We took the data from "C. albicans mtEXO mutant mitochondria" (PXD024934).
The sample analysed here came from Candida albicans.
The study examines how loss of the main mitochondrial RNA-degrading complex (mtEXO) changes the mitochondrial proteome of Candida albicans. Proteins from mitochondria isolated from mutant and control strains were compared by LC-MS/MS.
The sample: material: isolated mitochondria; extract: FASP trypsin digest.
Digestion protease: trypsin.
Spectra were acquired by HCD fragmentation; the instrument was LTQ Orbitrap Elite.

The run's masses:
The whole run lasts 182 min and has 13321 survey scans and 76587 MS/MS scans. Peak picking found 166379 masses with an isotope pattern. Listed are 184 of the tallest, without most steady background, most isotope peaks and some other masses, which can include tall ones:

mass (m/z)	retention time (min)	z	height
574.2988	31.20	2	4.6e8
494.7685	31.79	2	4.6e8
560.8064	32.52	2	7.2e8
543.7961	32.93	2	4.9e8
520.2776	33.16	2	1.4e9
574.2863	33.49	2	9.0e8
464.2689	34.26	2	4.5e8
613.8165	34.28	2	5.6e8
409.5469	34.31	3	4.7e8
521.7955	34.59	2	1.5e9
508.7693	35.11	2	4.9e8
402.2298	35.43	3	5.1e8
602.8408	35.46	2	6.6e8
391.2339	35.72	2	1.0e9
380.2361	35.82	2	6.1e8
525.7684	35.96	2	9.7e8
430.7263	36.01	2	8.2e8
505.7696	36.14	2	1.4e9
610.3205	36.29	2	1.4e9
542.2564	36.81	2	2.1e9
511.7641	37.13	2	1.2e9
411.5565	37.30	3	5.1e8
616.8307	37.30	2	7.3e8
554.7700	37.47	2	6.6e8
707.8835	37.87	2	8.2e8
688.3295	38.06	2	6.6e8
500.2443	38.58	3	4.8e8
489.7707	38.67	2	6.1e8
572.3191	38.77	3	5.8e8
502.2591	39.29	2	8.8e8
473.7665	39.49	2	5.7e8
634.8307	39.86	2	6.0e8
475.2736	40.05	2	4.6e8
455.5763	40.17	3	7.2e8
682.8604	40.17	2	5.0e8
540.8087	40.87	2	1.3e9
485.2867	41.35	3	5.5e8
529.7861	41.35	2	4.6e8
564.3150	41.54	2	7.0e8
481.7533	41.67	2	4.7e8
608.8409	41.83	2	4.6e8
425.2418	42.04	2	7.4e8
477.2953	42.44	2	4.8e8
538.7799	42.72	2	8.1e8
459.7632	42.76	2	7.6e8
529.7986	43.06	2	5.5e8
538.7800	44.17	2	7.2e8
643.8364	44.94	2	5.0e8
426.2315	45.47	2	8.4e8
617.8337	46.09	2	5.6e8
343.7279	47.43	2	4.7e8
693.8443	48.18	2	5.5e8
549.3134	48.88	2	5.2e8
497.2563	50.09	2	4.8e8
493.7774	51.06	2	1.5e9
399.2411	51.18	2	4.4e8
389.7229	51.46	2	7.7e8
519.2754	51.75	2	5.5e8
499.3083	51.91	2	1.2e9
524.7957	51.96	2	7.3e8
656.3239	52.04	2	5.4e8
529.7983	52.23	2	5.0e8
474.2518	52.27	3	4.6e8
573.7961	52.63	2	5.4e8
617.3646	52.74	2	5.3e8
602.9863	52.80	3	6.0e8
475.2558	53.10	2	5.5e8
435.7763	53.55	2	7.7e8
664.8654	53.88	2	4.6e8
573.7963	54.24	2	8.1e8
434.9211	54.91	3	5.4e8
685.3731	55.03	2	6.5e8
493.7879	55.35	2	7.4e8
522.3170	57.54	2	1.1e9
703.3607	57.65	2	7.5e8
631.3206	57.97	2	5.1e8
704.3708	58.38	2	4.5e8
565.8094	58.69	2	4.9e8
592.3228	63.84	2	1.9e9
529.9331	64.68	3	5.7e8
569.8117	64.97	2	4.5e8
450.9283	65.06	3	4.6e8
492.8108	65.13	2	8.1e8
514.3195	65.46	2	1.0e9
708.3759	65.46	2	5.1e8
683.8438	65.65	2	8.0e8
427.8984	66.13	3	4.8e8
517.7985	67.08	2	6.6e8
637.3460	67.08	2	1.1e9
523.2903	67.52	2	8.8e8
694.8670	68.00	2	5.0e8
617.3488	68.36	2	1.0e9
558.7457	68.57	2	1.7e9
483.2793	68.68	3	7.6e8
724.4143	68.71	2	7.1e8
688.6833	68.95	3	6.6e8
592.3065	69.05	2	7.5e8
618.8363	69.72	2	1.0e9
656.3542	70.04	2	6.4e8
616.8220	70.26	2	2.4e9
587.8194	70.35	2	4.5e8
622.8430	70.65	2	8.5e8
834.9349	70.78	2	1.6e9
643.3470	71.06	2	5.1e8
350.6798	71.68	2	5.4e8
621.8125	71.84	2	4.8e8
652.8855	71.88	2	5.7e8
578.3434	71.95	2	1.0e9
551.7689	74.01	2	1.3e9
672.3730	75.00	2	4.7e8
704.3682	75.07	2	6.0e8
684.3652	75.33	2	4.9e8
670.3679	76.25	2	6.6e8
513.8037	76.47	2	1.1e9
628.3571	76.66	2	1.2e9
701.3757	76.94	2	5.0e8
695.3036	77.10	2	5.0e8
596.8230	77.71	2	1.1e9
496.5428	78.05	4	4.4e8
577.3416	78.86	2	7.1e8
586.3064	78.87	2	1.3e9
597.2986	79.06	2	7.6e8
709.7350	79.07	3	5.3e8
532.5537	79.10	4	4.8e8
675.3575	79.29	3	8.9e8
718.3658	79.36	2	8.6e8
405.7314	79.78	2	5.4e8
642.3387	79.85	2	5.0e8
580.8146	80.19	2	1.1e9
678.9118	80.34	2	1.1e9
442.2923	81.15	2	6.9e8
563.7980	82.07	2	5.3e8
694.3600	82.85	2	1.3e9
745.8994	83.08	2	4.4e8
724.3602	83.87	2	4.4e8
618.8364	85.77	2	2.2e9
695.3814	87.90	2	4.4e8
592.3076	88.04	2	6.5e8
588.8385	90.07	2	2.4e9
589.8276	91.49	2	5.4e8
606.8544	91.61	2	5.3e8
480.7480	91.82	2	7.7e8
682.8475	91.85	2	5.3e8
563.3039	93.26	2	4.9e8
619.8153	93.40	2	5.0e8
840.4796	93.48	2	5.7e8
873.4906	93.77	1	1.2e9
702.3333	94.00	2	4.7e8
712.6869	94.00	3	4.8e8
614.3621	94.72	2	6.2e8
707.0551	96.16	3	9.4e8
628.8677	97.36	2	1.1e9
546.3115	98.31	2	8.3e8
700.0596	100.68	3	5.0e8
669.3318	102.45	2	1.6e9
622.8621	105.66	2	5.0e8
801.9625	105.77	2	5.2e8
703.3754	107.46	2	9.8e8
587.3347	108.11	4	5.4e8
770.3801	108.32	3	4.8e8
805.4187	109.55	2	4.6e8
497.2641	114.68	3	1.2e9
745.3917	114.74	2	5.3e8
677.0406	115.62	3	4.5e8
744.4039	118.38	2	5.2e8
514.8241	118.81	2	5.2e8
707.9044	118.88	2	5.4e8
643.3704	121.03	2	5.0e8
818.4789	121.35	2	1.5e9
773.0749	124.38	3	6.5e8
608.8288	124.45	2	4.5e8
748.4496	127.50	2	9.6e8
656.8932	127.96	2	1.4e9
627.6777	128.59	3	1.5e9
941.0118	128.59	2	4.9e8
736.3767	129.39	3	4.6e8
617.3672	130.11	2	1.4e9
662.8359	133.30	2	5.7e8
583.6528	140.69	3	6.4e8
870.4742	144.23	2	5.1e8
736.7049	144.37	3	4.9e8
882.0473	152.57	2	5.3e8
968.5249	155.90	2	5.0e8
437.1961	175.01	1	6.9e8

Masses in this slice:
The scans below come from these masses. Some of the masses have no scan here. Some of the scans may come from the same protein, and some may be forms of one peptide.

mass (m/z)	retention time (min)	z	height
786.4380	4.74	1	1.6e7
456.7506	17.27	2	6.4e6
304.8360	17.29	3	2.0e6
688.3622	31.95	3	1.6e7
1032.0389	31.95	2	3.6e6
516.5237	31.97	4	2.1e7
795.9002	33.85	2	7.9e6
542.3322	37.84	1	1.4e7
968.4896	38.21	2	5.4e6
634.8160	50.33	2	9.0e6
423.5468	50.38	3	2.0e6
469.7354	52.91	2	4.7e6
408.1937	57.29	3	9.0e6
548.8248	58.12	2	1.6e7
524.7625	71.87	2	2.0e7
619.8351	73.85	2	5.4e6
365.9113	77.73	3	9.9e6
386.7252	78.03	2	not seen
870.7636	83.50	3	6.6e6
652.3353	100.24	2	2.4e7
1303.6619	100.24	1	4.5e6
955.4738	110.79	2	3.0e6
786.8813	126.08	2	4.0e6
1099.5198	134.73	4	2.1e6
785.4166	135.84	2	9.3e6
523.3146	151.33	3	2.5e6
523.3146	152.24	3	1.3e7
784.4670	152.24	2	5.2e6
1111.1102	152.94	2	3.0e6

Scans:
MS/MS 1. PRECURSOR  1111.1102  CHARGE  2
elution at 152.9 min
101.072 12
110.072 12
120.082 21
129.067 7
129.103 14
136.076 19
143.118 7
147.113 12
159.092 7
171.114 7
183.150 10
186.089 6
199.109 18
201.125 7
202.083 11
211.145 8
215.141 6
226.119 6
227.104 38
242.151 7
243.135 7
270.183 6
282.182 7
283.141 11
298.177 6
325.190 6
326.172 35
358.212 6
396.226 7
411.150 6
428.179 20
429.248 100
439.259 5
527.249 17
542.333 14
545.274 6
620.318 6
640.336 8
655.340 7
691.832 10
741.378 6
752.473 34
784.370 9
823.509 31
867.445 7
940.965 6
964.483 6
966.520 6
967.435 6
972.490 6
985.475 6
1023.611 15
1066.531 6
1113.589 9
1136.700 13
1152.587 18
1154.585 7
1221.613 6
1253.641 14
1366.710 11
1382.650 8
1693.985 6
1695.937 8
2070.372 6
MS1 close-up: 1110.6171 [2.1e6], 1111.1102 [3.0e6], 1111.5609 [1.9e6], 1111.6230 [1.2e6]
Candidates:
1. SNPEVLTDEVLSIAPILPGQK as its M+1 isotope (prob. 0.99)
From: Oxysterol-binding protein-like protein OBPa (OBPA, Q9UW25)
Assignments:
101.072	Imm-Q
129.103	y1-H2O
147.113	y1
202.083	b2
282.182	internal IAP
283.141	internal PGQ
326.172	internal PEV
396.226	internal LPGQ
411.150	b4-NH3
428.179	b4
429.248	y4
439.259	internal PEVL
527.249	b5
542.333	y5
640.336	b6
741.378	b7
752.473	y7
823.509	y8
967.435	b9-H2O
1023.611	y10
1136.700	y11
1693.985	y16

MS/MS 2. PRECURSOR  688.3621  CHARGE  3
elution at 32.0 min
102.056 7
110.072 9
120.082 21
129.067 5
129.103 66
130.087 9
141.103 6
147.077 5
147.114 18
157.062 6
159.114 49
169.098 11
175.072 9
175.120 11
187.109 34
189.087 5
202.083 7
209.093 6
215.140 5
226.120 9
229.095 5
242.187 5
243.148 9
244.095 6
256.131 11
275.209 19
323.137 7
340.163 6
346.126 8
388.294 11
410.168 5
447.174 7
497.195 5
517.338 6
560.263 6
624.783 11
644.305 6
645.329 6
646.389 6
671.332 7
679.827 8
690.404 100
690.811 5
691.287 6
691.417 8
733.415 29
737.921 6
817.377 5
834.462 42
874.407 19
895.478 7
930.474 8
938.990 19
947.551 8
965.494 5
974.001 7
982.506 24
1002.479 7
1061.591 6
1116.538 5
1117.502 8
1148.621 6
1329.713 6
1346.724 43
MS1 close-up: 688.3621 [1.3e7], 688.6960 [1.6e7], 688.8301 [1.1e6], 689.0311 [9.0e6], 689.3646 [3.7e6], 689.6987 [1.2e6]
Candidates:
1. VSSSNNKPTSNLTSEEIKK (prob. 0.99)
From: J domain-containing protein (CAALFM_C405810WA, Q5A441)
Assignments:
102.056	Imm-E
129.103	y1-H2O
130.087	y1-NH3
147.077	internal SS-CO
147.114	y1
157.062	internal SS-H2O
159.114	a2
169.098	b2-H2O
175.072	internal SS
187.109	b2
189.087	internal TS
202.083	internal SN
215.140	internal LT
229.095	internal NN
242.187	internal IK
243.148	internal NK
256.131	b3-H2O
275.209	y2
346.126	internal SEE
388.294	y3
447.174	internal TSEE
517.338	y4
733.415	y6
737.921	y13^2+
834.462	y7
895.478	y16^2+
930.474	y17-NH3^2+
938.990	y17^2+
947.551	y8
974.001	y18-NH3^2+
982.506	y18^2+
1061.591	y9
1116.538	b11
1148.621	y10
1346.724	y12

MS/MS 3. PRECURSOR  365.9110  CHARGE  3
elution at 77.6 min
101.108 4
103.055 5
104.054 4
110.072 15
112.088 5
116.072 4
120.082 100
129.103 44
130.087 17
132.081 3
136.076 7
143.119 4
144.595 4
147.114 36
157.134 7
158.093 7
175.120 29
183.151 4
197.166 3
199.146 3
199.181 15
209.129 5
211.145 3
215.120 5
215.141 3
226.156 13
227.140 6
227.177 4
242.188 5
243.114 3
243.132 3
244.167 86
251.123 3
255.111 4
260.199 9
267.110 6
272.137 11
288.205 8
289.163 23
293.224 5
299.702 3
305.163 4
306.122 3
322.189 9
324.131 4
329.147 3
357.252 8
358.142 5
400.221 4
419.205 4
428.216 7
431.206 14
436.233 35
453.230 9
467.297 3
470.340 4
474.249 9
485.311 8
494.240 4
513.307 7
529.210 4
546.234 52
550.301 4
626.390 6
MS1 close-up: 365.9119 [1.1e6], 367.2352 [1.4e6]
Candidates:
1. IKVDGILIPK (prob. 0.99)
From: Oxysterol-binding protein-like protein OBPa (OBPA, Q9UW25)
Assignments:
101.108	Imm-K
129.103	y1-H2O
130.087	y1-NH3
147.114	y1
226.156	y2-H2O
227.140	y2-NH3
242.188	b2
244.167	y2
357.252	y3
400.221	internal KVDG
470.340	y4
485.311	a5
513.307	b5
626.390	b6

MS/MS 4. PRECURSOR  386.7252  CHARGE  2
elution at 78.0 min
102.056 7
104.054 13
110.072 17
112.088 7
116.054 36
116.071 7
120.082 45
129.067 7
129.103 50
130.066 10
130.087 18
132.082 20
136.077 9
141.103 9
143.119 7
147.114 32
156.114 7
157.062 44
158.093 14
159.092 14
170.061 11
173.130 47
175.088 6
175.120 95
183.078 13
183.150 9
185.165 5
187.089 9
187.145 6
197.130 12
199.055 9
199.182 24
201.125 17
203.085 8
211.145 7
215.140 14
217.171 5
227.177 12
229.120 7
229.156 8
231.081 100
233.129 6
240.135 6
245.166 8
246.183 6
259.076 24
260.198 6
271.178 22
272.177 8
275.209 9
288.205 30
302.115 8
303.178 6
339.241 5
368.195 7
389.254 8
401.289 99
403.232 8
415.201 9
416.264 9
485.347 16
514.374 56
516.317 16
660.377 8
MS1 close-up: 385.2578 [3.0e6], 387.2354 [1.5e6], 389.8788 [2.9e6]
Candidates:
1. (+42.01)-MGGLPKK (prob. 0.50)
From: Pseudouridine synthase (CAALFM_C501610WA, Q59N30), if the peptide is right
Assignments:
104.054	Imm-M
129.103	y1-H2O
130.087	y1-NH3
147.114	y1
203.085	a2
231.081	b2
275.209	y2
485.347	y4

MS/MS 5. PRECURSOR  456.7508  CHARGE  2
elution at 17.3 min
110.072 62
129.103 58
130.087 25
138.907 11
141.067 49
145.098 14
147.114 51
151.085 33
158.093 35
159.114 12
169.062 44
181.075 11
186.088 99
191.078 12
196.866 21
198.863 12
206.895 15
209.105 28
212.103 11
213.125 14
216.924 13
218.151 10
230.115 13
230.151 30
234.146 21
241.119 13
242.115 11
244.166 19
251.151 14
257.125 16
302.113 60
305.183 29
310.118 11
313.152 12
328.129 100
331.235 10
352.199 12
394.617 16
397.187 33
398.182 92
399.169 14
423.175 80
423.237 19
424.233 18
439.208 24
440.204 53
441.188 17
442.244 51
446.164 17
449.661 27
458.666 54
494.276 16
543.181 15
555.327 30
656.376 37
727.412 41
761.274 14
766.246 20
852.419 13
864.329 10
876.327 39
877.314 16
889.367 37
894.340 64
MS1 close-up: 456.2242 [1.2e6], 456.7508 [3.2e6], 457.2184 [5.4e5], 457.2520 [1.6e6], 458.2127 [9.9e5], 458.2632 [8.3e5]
Candidates:
1. ANATIHASK (prob. 0.99)
From: J domain-containing protein (CAALFM_C405810WA, Q5A441)
Assignments:
110.072	Imm-H
129.103	y1-H2O
130.087	y1-NH3
147.114	y1
158.093	a2
169.062	b2-NH3
186.088	b2
234.146	y2
257.125	b3
305.183	y3
352.199	internal TIH
423.237	internal ATIH
424.233	y4-H2O
442.244	y4
555.327	y5
656.376	y6
727.412	y7

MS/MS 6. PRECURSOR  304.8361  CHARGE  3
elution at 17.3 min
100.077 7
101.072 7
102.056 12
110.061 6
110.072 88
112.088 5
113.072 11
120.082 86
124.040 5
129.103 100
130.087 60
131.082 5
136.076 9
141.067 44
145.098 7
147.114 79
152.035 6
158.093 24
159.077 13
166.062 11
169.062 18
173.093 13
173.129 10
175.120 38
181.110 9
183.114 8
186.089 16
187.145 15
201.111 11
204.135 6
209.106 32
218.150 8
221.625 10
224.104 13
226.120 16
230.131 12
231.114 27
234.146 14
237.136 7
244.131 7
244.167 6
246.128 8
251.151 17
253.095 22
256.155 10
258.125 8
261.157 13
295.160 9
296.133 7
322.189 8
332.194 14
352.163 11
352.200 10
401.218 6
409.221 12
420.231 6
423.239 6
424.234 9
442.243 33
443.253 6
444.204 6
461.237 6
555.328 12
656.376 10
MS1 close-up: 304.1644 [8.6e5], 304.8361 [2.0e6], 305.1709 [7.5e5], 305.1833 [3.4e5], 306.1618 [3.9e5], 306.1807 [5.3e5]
Same neutral mass as scan 5, in a different charge state and at about the same time. Shared peaks include that scan's b2, y1, y2, y4, y5 and y6.
Candidates:
1. ANATIHASK (prob. 0.99)
From: J domain-containing protein (CAALFM_C405810WA, Q5A441)
Assignments:
110.072	Imm-H
129.103	y1-H2O
130.087	y1-NH3
147.114	y1
158.093	a2
169.062	b2-NH3
186.089	b2
221.625	y4^2+
234.146	y2
322.189	internal IHA
352.200	internal TIH
409.221	internal IHAS
423.239	internal ATIH
424.234	y4-H2O
442.243	y4
555.328	y5
656.376	y6

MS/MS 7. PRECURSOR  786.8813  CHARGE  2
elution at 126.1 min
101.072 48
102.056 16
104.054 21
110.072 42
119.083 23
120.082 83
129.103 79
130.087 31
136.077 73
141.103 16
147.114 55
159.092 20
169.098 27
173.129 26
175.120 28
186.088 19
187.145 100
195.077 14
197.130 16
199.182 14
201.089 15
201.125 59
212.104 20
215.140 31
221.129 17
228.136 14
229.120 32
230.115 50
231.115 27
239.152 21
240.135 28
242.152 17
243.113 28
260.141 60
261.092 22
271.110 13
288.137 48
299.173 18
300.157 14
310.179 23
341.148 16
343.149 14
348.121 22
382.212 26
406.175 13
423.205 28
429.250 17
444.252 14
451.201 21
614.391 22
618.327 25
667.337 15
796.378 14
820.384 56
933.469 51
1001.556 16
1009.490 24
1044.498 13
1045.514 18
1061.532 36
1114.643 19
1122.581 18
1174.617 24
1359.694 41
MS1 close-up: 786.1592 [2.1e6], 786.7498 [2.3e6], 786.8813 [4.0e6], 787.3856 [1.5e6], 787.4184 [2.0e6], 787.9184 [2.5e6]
Candidates: none found

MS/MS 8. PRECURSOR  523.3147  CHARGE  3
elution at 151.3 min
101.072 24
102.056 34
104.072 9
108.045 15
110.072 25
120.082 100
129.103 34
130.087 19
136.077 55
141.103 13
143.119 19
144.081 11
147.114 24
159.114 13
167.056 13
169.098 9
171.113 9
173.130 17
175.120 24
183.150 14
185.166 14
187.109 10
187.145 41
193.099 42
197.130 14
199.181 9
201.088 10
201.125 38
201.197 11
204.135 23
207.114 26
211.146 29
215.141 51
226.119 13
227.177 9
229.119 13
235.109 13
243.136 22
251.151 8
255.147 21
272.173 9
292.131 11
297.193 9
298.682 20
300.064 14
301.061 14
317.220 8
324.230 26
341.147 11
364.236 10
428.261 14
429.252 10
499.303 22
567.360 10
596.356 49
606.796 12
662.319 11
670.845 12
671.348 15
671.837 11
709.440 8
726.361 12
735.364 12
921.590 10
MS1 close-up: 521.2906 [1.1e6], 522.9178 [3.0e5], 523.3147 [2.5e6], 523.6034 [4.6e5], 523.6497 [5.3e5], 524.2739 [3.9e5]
Candidates:
1. IESFGIQLLHLIGK (prob. 0.90)
From: J domain-containing protein (CAALFM_C405810WA, Q5A441)
Assignments:
101.072	Imm-Q
102.056	Imm-E
110.072	Imm-H
120.082	Imm-F
129.103	y1-H2O
130.087	y1-NH3
147.114	y1
159.114	y3^2+
187.109	y2-NH3
204.135	y2
215.141	a2
243.136	b2
292.131	internal SFG
317.220	y3
364.236	internal LLH
567.360	y5
921.590	y8

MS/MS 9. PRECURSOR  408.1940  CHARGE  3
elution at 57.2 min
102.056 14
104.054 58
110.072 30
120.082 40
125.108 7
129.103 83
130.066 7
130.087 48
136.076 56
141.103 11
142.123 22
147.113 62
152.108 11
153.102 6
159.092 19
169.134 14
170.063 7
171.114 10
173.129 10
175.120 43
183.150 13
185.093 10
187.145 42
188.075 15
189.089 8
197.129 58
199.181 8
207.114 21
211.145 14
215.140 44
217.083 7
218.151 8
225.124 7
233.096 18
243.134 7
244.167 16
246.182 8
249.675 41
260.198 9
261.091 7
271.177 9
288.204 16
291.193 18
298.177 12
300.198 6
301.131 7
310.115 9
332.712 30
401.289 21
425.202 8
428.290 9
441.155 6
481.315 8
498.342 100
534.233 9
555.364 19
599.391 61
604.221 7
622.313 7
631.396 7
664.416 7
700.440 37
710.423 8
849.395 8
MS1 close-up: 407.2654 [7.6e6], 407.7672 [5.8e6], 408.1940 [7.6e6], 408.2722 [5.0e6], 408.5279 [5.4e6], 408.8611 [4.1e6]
Candidates:
1. MELGDHMYVK (prob. 0.90)
From: Oxysterol-binding protein-like protein OBPa (OBPA, Q9UW25)
Assignments:
102.056	Imm-E
104.054	Imm-M
110.072	Imm-H
129.103	y1-H2O
130.087	y1-NH3
136.076	Imm-Y
147.113	y1
233.096	a2
246.182	y2
261.091	b2
310.115	internal GDH
425.202	y7^2+
441.155	internal GDHM
849.395	y7
Further peaks fit a co-eluting peptide: LTTPLIR, 2+, precursor 407.27. Ions: y1 175.120, b2 215.140, y2 288.204, y3 401.289, y4 498.342, y5 599.391, y6 700.440

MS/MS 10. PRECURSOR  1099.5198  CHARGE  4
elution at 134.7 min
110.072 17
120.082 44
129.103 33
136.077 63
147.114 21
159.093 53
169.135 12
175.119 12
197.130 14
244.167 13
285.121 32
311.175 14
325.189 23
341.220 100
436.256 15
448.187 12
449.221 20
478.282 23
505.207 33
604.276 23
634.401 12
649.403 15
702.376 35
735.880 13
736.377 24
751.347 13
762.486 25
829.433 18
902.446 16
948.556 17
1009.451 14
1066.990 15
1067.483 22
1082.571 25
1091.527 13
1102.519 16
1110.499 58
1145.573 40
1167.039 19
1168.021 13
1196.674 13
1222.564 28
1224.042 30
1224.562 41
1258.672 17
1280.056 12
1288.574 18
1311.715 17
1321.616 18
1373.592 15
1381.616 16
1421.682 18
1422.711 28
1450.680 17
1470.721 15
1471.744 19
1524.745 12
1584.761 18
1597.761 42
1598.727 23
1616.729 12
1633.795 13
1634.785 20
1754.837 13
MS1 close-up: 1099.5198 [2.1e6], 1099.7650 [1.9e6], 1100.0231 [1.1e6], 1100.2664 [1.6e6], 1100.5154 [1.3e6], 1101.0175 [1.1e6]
Candidates:
1. KPLNPVLGETFNC(+57.02)YWENISDDC(+57.02)SAYYISEQVSHHPPK (prob. 0.99)
From: Oxysterol-binding protein-like protein OBPa (OBPA, Q9UW25)
Assignments:
110.072	Imm-H
120.082	Imm-F
129.103	y1-H2O
136.077	Imm-Y
147.114	y1
159.093	Imm-W
169.135	internal PV-CO
197.130	internal PV
244.167	y2
311.175	internal NPV
325.189	internal PLN
341.220	y3
436.256	b4-NH3
478.282	y4
649.403	b6
702.376	y6
735.880	b13^2+
762.486	b7
948.556	b9
1009.451	y17^2+
1066.990	y18^2+
1067.483	y36^4+
1110.499	y19^2+
1145.573	y10
1167.039	y20^2+
1196.674	b11
1224.042	y21^2+
1258.672	y11
1280.056	y22-NH3^2+
1288.574	y22^2+
1381.616	y23^2+
1470.721	b13
1584.761	y13
1616.729	b27-H2O^2+
1633.795	b14
1634.785	b14 M+1

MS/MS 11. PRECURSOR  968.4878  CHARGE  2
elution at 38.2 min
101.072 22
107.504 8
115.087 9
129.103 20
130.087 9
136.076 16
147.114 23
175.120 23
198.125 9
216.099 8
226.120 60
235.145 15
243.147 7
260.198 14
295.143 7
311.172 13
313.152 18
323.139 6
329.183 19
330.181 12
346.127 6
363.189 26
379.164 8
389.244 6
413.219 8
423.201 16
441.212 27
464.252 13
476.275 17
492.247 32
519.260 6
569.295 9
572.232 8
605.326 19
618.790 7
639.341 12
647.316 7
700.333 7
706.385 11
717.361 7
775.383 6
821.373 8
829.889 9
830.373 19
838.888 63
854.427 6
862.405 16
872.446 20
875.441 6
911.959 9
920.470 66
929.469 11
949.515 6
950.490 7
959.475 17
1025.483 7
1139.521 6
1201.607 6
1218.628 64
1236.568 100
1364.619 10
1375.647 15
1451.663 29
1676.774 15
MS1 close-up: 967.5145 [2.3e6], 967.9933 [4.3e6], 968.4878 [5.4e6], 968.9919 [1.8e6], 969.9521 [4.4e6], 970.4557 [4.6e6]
Candidates:
1. VSSSNN(+0.98)KPTSNLTSEEIK (prob. 0.40)
2. VSSSN(+0.98)NKPTSNLTSEEIK (prob. 0.40)
3. VSSSNNKPTSNLTSEEIK as its M+1 isotope (prob. 0.05)
From: J domain-containing protein (CAALFM_C405810WA, Q5A441)
Assignments (first sequence):
129.103	y1-H2O
130.087	y1-NH3
147.114	y1
260.198	y2
311.172	internal NLT-H2O
329.183	internal NLT
346.127	internal SEE
389.244	y3
572.232	b6-H2O
700.333	b7-H2O
829.889	b16-H2O^2+
830.373	b16-NH3^2+
838.888	b16^2+
875.441	y16^2+
959.475	precursor-H2O^2+
1201.607	y11-NH3
1218.628	y11
1676.774	b16

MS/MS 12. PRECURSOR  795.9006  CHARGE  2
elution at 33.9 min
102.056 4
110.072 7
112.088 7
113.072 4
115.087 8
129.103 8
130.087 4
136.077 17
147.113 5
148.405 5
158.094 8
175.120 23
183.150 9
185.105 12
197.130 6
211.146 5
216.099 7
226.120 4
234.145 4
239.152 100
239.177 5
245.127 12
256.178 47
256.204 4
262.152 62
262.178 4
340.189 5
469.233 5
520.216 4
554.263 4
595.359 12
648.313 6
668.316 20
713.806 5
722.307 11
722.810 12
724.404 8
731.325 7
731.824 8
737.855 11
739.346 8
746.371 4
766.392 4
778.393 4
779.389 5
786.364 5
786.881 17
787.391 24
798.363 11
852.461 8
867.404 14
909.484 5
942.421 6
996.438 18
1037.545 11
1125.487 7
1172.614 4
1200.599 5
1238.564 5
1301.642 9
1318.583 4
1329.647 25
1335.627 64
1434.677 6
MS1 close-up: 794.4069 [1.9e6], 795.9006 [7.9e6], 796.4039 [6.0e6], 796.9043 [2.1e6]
Candidates:
1. VRPLEEQGQYESR (prob. 0.99)
From: Oxysterol-binding protein-like protein OBPa (OBPA, Q9UW25)
Assignments:
102.056	Imm-E
112.088	Imm-R-NH3
136.077	Imm-Y
158.094	y1-NH3
175.120	y1
183.150	internal PL-CO
211.146	internal PL
239.152	b2-NH3
245.127	y2-NH3
256.178	b2
262.152	y2
340.189	internal PLE
469.233	internal PLEE
554.263	y4
595.359	b5
668.316	y11^2+
722.307	y6-NH3
724.404	b6
737.855	y12-NH3^2+
739.346	y6
746.371	y12^2+
787.391	precursor-NH3^2+
852.461	b7
867.404	y7
909.484	b8
996.438	y8
1037.545	b9
1125.487	y9
1172.614	a10
1200.599	b10
1238.564	y10
1329.647	b11
1335.627	y11

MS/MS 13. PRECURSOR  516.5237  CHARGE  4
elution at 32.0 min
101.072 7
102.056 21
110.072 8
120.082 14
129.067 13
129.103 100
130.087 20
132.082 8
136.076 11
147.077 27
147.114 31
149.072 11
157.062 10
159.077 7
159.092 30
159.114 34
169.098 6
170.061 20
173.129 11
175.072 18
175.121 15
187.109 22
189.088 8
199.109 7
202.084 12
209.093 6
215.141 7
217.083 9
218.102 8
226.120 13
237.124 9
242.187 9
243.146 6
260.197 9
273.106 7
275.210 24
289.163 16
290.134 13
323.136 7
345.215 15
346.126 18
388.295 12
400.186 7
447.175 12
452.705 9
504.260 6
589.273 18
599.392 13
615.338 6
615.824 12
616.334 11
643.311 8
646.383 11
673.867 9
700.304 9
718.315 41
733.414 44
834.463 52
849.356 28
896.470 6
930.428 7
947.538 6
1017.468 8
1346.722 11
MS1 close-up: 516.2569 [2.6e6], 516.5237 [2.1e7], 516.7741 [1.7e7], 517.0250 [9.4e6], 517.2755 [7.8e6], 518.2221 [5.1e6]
Same neutral mass as scan 2, at another charge and at about the same time. Recurring here: that scan's b2, y1, y2, y3, y6, y7 and y12.
Candidates:
1. VSSSNNKPTSNLTSEEIKK (prob. 0.99)
From: J domain-containing protein (CAALFM_C405810WA, Q5A441)
Assignments:
102.056	Imm-E
129.103	y1-H2O
130.087	y1-NH3
147.114	y1
159.114	a2
169.098	b2-H2O
187.109	b2
275.210	y2
346.126	internal SEE
388.295	y3
400.186	internal PTSN
447.175	internal TSEE
616.334	y11-H2O^2+
646.383	y5
673.867	y12^2+
733.414	y6
834.463	y7
1346.722	y12

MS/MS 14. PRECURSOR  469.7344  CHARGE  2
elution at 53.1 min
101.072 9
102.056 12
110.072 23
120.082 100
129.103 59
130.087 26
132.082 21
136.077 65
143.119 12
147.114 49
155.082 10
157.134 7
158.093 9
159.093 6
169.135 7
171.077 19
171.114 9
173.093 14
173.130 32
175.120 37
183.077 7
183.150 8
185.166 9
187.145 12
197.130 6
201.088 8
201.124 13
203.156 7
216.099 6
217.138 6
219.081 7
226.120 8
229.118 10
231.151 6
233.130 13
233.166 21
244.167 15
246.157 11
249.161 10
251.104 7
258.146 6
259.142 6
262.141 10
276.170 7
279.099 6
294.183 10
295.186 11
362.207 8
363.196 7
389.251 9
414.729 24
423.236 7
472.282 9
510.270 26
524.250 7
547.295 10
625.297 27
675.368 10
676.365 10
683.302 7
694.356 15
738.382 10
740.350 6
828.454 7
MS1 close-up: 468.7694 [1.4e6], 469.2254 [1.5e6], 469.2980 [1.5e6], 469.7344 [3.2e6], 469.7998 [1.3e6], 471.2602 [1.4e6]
Candidates:
1. EALDSFTR (prob. 0.99)
From: J domain-containing protein (CAALFM_C405810WA, Q5A441)
Assignments:
102.056	a1
120.082	Imm-F
158.093	y1-NH3
173.093	a2
175.120	y1
183.077	b2-H2O
201.088	b2
259.142	y2-NH3
276.170	y2
423.236	y3
510.270	y4
625.297	y5
738.382	y6

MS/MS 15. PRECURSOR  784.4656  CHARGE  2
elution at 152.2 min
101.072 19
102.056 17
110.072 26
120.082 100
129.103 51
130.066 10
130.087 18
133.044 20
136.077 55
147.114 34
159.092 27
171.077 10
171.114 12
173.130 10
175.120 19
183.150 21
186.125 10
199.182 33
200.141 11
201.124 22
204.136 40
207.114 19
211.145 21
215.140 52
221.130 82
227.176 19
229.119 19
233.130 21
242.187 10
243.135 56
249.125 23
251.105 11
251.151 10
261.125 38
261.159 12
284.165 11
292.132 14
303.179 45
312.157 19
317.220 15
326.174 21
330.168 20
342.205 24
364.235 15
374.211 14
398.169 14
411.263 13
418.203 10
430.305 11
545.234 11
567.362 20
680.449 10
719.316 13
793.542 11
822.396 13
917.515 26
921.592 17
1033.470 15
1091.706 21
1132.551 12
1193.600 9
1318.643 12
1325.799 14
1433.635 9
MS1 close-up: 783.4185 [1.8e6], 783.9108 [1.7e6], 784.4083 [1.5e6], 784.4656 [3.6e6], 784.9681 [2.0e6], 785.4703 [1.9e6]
The same neutral mass as scan 8, in a different charge state. Shared peaks include that scan's b2, y1, y2, y3, y5 and y8.
Candidates:
1. IESFGIQLLHLIGK (prob. 0.99)
From: J domain-containing protein (CAALFM_C405810WA, Q5A441)
Assignments:
101.072	Imm-Q
102.056	Imm-E
110.072	Imm-H
120.082	Imm-F
129.103	y1-H2O
130.087	y1-NH3
147.114	y1
186.125	y2-H2O
204.136	y2
215.140	a2
243.135	b2
292.132	internal SFG
312.157	b3-H2O
317.220	y3
330.168	b3
364.235	internal LLH
430.305	y4
567.362	y5
680.449	y6
921.592	y8
1091.706	y10
1325.799	y12

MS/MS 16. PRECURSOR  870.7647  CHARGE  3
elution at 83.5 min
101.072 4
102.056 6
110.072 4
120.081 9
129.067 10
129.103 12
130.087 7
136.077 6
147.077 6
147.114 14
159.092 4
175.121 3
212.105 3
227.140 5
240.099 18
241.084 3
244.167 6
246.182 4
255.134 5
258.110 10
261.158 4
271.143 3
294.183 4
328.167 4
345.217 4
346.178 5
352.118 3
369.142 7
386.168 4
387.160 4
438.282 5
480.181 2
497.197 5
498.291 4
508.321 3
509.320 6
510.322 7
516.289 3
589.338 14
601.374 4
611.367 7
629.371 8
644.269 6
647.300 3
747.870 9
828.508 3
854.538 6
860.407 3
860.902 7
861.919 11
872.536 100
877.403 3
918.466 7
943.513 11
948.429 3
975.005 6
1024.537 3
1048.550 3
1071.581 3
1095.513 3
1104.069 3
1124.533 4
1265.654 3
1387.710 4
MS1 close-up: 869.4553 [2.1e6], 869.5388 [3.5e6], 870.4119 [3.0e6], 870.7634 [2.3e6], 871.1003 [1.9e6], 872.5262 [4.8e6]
Candidates:
1. EQEQFLLAQEEGHQPTQEELVK (prob. 0.90)
From: J domain-containing protein (CAALFM_C405810WA, Q5A441)
Assignments:
101.072	Imm-Q
102.056	a1
110.072	Imm-H
120.081	Imm-F
129.103	y1-H2O
130.087	y1-NH3
147.114	y1
240.099	b2-H2O
241.084	b2-NH3
246.182	y2
258.110	b2
369.142	b3-H2O
386.168	internal QEQ
497.197	b4-H2O
644.269	b5-H2O
861.919	y15^2+
918.466	y16^2+
943.513	y8
975.005	y17^2+
1048.550	y18^2+
1071.581	y9
1265.654	y11

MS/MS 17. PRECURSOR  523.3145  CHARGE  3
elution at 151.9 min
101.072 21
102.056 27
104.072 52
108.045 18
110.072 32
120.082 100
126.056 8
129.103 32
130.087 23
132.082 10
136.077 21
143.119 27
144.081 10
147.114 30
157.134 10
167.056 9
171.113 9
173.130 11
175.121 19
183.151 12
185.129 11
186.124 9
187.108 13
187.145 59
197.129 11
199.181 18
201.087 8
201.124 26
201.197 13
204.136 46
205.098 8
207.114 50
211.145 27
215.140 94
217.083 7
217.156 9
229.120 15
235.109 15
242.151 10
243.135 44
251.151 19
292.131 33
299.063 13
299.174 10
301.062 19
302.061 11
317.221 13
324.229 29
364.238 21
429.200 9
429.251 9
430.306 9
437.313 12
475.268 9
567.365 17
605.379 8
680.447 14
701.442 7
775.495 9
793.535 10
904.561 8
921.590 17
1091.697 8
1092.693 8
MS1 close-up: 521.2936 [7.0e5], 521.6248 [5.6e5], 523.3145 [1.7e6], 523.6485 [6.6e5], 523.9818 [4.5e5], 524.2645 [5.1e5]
Same precursor as scan 8. Shared peaks include that scan's b2, y1, y2, y3, y5 and y8.
Candidates:
1. IESFGIQLLHLIGK (prob. 0.99)
From: J domain-containing protein (CAALFM_C405810WA, Q5A441)
Assignments:
101.072	Imm-Q
102.056	Imm-E
110.072	Imm-H
120.082	Imm-F
129.103	y1-H2O
130.087	y1-NH3
147.114	y1
186.124	y2-H2O
187.108	y2-NH3
204.136	y2
215.140	a2
243.135	b2
292.131	internal SFG
299.174	internal GIQ
317.221	y3
364.238	internal LLH
430.306	y4
567.365	y5
680.447	y6
793.535	y7
904.561	y8-NH3
921.590	y8
1091.697	y10
1092.693	y10 M+1

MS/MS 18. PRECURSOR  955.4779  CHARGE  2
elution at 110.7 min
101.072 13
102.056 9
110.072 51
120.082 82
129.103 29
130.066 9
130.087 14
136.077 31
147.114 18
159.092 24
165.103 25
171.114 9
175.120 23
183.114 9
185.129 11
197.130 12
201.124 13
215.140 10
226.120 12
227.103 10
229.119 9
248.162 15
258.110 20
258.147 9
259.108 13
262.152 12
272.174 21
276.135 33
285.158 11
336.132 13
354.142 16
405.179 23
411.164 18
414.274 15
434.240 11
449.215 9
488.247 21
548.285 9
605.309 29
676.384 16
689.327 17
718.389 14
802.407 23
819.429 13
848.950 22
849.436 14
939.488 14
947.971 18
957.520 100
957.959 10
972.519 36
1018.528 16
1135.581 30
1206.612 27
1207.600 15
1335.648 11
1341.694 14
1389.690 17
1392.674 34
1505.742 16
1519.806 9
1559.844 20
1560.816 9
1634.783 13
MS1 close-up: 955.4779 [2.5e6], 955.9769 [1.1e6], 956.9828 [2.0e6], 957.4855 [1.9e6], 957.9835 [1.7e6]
Candidates:
1. FQELGEAYGILSNPESR (prob. 0.99)
From: J domain-containing protein (CAALFM_C405810WA, Q5A441)
Assignments:
101.072	Imm-Q
102.056	Imm-E
120.082	Imm-F
136.077	Imm-Y
175.120	y1
258.110	internal GEA
259.108	b2-NH3
262.152	y2
276.135	b2
405.179	b3
488.247	y4
689.327	y6
802.407	y7
972.519	y9
1135.581	y10
1206.612	y11
1335.648	y12
1392.674	y13
1505.742	y14
1634.783	y15

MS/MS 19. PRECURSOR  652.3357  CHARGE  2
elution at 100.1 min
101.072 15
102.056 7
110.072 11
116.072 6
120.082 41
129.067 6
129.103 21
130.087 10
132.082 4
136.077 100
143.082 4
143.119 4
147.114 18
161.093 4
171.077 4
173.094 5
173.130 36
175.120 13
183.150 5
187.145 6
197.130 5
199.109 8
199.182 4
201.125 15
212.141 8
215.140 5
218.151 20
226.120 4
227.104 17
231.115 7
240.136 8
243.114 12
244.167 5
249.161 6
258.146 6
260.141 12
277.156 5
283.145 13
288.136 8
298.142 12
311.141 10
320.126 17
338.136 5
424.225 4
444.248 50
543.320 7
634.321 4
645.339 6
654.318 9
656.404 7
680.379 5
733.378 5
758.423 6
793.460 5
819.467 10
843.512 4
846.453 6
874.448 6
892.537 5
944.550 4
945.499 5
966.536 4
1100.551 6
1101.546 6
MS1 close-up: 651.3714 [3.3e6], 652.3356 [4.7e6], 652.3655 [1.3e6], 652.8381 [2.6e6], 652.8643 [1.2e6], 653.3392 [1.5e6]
Candidates:
1. SSYFYLVPEAK (prob. 0.99)
From: Oxysterol-binding protein-like protein OBPa (OBPA, Q9UW25)
Assignments:
102.056	Imm-E
120.082	Imm-F
129.103	y1-H2O
130.087	y1-NH3
136.077	Imm-Y
147.114	y1
197.130	internal VP
199.109	internal PE-CO
201.125	y2-NH3
218.151	y2
227.104	internal PE
249.161	internal YL-CO
277.156	internal YL
283.145	internal YF-CO
298.142	internal PEA
311.141	internal YF
320.126	b3-H2O
338.136	b3
424.225	internal FYL
444.248	y4
543.320	y5
656.404	y6
819.467	y7
966.536	y8

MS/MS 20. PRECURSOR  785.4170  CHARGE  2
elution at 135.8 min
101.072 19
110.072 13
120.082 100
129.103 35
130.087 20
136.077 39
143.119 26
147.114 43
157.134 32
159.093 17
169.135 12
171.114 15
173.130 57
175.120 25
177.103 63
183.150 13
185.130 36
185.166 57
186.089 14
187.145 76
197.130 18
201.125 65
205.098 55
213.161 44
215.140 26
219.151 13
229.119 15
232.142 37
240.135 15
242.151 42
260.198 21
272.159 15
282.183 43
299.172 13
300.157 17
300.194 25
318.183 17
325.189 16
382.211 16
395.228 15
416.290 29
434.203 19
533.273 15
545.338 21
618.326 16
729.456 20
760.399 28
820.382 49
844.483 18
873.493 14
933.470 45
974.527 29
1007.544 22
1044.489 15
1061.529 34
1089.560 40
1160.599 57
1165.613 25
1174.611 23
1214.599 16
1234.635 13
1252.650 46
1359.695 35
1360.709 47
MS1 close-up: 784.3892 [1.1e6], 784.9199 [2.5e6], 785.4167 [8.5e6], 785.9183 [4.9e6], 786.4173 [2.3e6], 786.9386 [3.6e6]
Candidates:
1. GFISGTYDAIEGVIK (prob. 0.99)
From: Oxysterol-binding protein-like protein OBPa (OBPA, Q9UW25)
Assignments:
120.082	Imm-F
129.103	y1-H2O
130.087	y1-NH3
136.077	Imm-Y
147.114	y1
177.103	a2
205.098	b2
260.198	y2
300.157	internal DAI
318.183	b3
416.290	y4
545.338	y5
729.456	y7
844.483	y8
1007.544	y9
1165.613	y11
1234.635	y12-H2O
1252.650	y12

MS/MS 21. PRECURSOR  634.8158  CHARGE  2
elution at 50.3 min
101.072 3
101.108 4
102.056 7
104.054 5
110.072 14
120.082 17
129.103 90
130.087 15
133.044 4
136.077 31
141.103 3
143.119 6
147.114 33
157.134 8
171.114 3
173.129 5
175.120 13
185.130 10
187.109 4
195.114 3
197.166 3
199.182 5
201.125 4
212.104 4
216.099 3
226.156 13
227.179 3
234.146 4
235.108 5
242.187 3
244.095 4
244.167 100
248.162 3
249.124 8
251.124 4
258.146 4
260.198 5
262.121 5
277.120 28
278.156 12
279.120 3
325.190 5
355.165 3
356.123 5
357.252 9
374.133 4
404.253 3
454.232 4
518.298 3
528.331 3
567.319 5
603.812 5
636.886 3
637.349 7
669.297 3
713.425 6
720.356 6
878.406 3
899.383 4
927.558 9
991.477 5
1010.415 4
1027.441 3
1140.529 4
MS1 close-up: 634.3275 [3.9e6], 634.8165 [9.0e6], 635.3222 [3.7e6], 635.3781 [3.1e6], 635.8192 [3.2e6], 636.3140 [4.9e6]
Candidates:
1. KLQTEFEDMK (prob. 0.99)
From: J domain-containing protein (CAALFM_C405810WA, Q5A441)
Assignments:
101.072	Imm-Q
101.108	a1
102.056	Imm-E
104.054	Imm-M
120.082	Imm-F
129.103	y1-H2O
130.087	y1-NH3
147.114	y1
242.187	b2
278.156	y2
669.297	y5
899.383	y7
991.477	b8
1010.415	y8-NH3
1027.441	y8
1140.529	y9

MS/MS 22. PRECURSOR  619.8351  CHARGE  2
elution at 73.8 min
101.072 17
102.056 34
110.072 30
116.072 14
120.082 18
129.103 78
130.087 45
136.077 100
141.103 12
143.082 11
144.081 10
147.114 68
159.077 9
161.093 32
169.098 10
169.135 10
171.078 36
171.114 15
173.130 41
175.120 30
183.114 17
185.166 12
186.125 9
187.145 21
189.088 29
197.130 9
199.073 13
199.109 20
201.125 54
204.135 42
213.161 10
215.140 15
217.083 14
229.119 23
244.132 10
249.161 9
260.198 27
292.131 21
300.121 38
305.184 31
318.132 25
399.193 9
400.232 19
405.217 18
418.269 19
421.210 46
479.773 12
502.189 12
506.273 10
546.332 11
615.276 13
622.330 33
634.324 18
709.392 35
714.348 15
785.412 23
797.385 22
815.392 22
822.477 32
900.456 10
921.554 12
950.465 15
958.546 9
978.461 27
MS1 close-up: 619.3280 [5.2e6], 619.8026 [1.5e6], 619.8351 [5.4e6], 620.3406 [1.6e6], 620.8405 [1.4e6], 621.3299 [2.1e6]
Candidates:
1. TSEVLYQITGK (prob. 0.90)
From: Oxysterol-binding protein-like protein OBPa (OBPA, Q9UW25)
Assignments:
101.072	Imm-Q
102.056	Imm-E
129.103	y1-H2O
130.087	y1-NH3
136.077	Imm-Y
147.114	y1
161.093	a2
171.078	b2-H2O
186.125	y2-H2O
189.088	b2
204.135	y2
300.121	b3-H2O
305.184	y3
318.132	b3
399.193	b4-H2O
405.217	internal LYQ
418.269	y4
546.332	y5
709.392	y6
822.477	y7
921.554	y8

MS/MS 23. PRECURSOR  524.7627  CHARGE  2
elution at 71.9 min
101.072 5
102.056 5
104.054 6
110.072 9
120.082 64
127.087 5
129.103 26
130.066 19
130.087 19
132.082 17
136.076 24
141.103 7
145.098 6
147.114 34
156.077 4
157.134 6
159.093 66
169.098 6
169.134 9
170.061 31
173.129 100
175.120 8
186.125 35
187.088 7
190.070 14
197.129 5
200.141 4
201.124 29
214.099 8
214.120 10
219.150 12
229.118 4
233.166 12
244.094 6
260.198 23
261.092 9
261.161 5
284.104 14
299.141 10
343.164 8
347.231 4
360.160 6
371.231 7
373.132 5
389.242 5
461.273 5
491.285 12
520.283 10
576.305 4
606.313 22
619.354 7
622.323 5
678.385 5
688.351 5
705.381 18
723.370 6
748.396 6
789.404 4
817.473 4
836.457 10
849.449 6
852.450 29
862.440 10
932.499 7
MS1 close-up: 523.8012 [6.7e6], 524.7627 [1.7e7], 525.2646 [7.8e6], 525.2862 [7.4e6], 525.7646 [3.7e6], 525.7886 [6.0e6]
Candidates:
1. WNEVMEIK (prob. 0.99)
From: Oxysterol-binding protein-like protein OBPa (OBPA, Q9UW25)
Assignments:
102.056	Imm-E
104.054	Imm-M
129.103	y1-H2O
130.087	y1-NH3
147.114	y1
159.093	Imm-W
260.198	y2
284.104	b2-NH3
343.164	internal NEV
360.160	internal EVM
371.231	y3-H2O
389.242	y3
520.283	y4
619.354	y5
748.396	y6
862.440	y7

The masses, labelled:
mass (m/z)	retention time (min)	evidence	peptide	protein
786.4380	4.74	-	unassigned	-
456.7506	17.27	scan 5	ANATIHASK	J domain-containing protein (Q5A441)
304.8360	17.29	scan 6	ANATIHASK	J domain-containing protein (Q5A441)
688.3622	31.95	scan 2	VSSSNNKPTSNLTSEEIKK	J domain-containing protein (Q5A441)
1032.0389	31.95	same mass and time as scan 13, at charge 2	VSSSNNKPTSNLTSEEIKK	J domain-containing protein (Q5A441)
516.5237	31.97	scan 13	VSSSNNKPTSNLTSEEIKK	J domain-containing protein (Q5A441)
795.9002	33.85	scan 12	VRPLEEQGQYESR	OBPA
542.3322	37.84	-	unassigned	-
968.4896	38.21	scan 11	VSSSNN(+0.98)KPTSNLTSEEIK (modification uncertain)	J domain-containing protein (Q5A441)
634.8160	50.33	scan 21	KLQTEFEDMK	J domain-containing protein (Q5A441)
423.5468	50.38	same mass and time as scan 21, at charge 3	KLQTEFEDMK	J domain-containing protein (Q5A441)
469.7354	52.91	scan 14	EALDSFTR	J domain-containing protein (Q5A441)
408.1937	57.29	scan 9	MELGDHMYVK	OBPA
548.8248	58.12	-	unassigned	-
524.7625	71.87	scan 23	WNEVMEIK	OBPA
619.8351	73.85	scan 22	TSEVLYQITGK	OBPA
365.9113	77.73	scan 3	IKVDGILIPK	OBPA
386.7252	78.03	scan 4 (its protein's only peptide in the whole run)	(+42.01)-MGGLPKK (uncertain)	Pseudouridine synthase (Q59N30), if the peptide is right (rests on one peptide)
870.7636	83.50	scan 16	EQEQFLLAQEEGHQPTQEELVK	J domain-containing protein (Q5A441)
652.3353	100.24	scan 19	SSYFYLVPEAK	OBPA
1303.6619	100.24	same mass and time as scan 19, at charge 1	SSYFYLVPEAK	OBPA
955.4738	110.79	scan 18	FQELGEAYGILSNPESR	J domain-containing protein (Q5A441)
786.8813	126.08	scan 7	unassigned	-
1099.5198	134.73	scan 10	KPLNPVLGETFNC(+57.02)YWENISDDC(+57.02)SAYYISEQVSHHPPK	OBPA
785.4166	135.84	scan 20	GFISGTYDAIEGVIK	OBPA
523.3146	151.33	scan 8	IESFGIQLLHLIGK	J domain-containing protein (Q5A441)
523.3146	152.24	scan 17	IESFGIQLLHLIGK	J domain-containing protein (Q5A441)
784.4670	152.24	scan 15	IESFGIQLLHLIGK	J domain-containing protein (Q5A441)
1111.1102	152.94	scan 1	SNPEVLTDEVLSIAPILPGQK as its M+1 isotope	OBPA

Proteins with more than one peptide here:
- Scans 1, 3, 9, 10, 12, 19, 20, 22 and 23: 9 peptides of Oxysterol-binding protein-like protein OBPa (OBPA, Q9UW25). These scans cover residues 124-181, 228-237, 253-267, 271-289, 312-324 and 397-417 of its 433 residues.
- Scans 2, 5, 6, 8, 11, 13, 14, 15, 16, 17, 18 and 21: 8 peptides of J domain-containing protein (CAALFM_C405810WA, Q5A441). These scans cover residues 48-64, 168-186, 237-268, 274-282 and 323-344 of its 461 residues.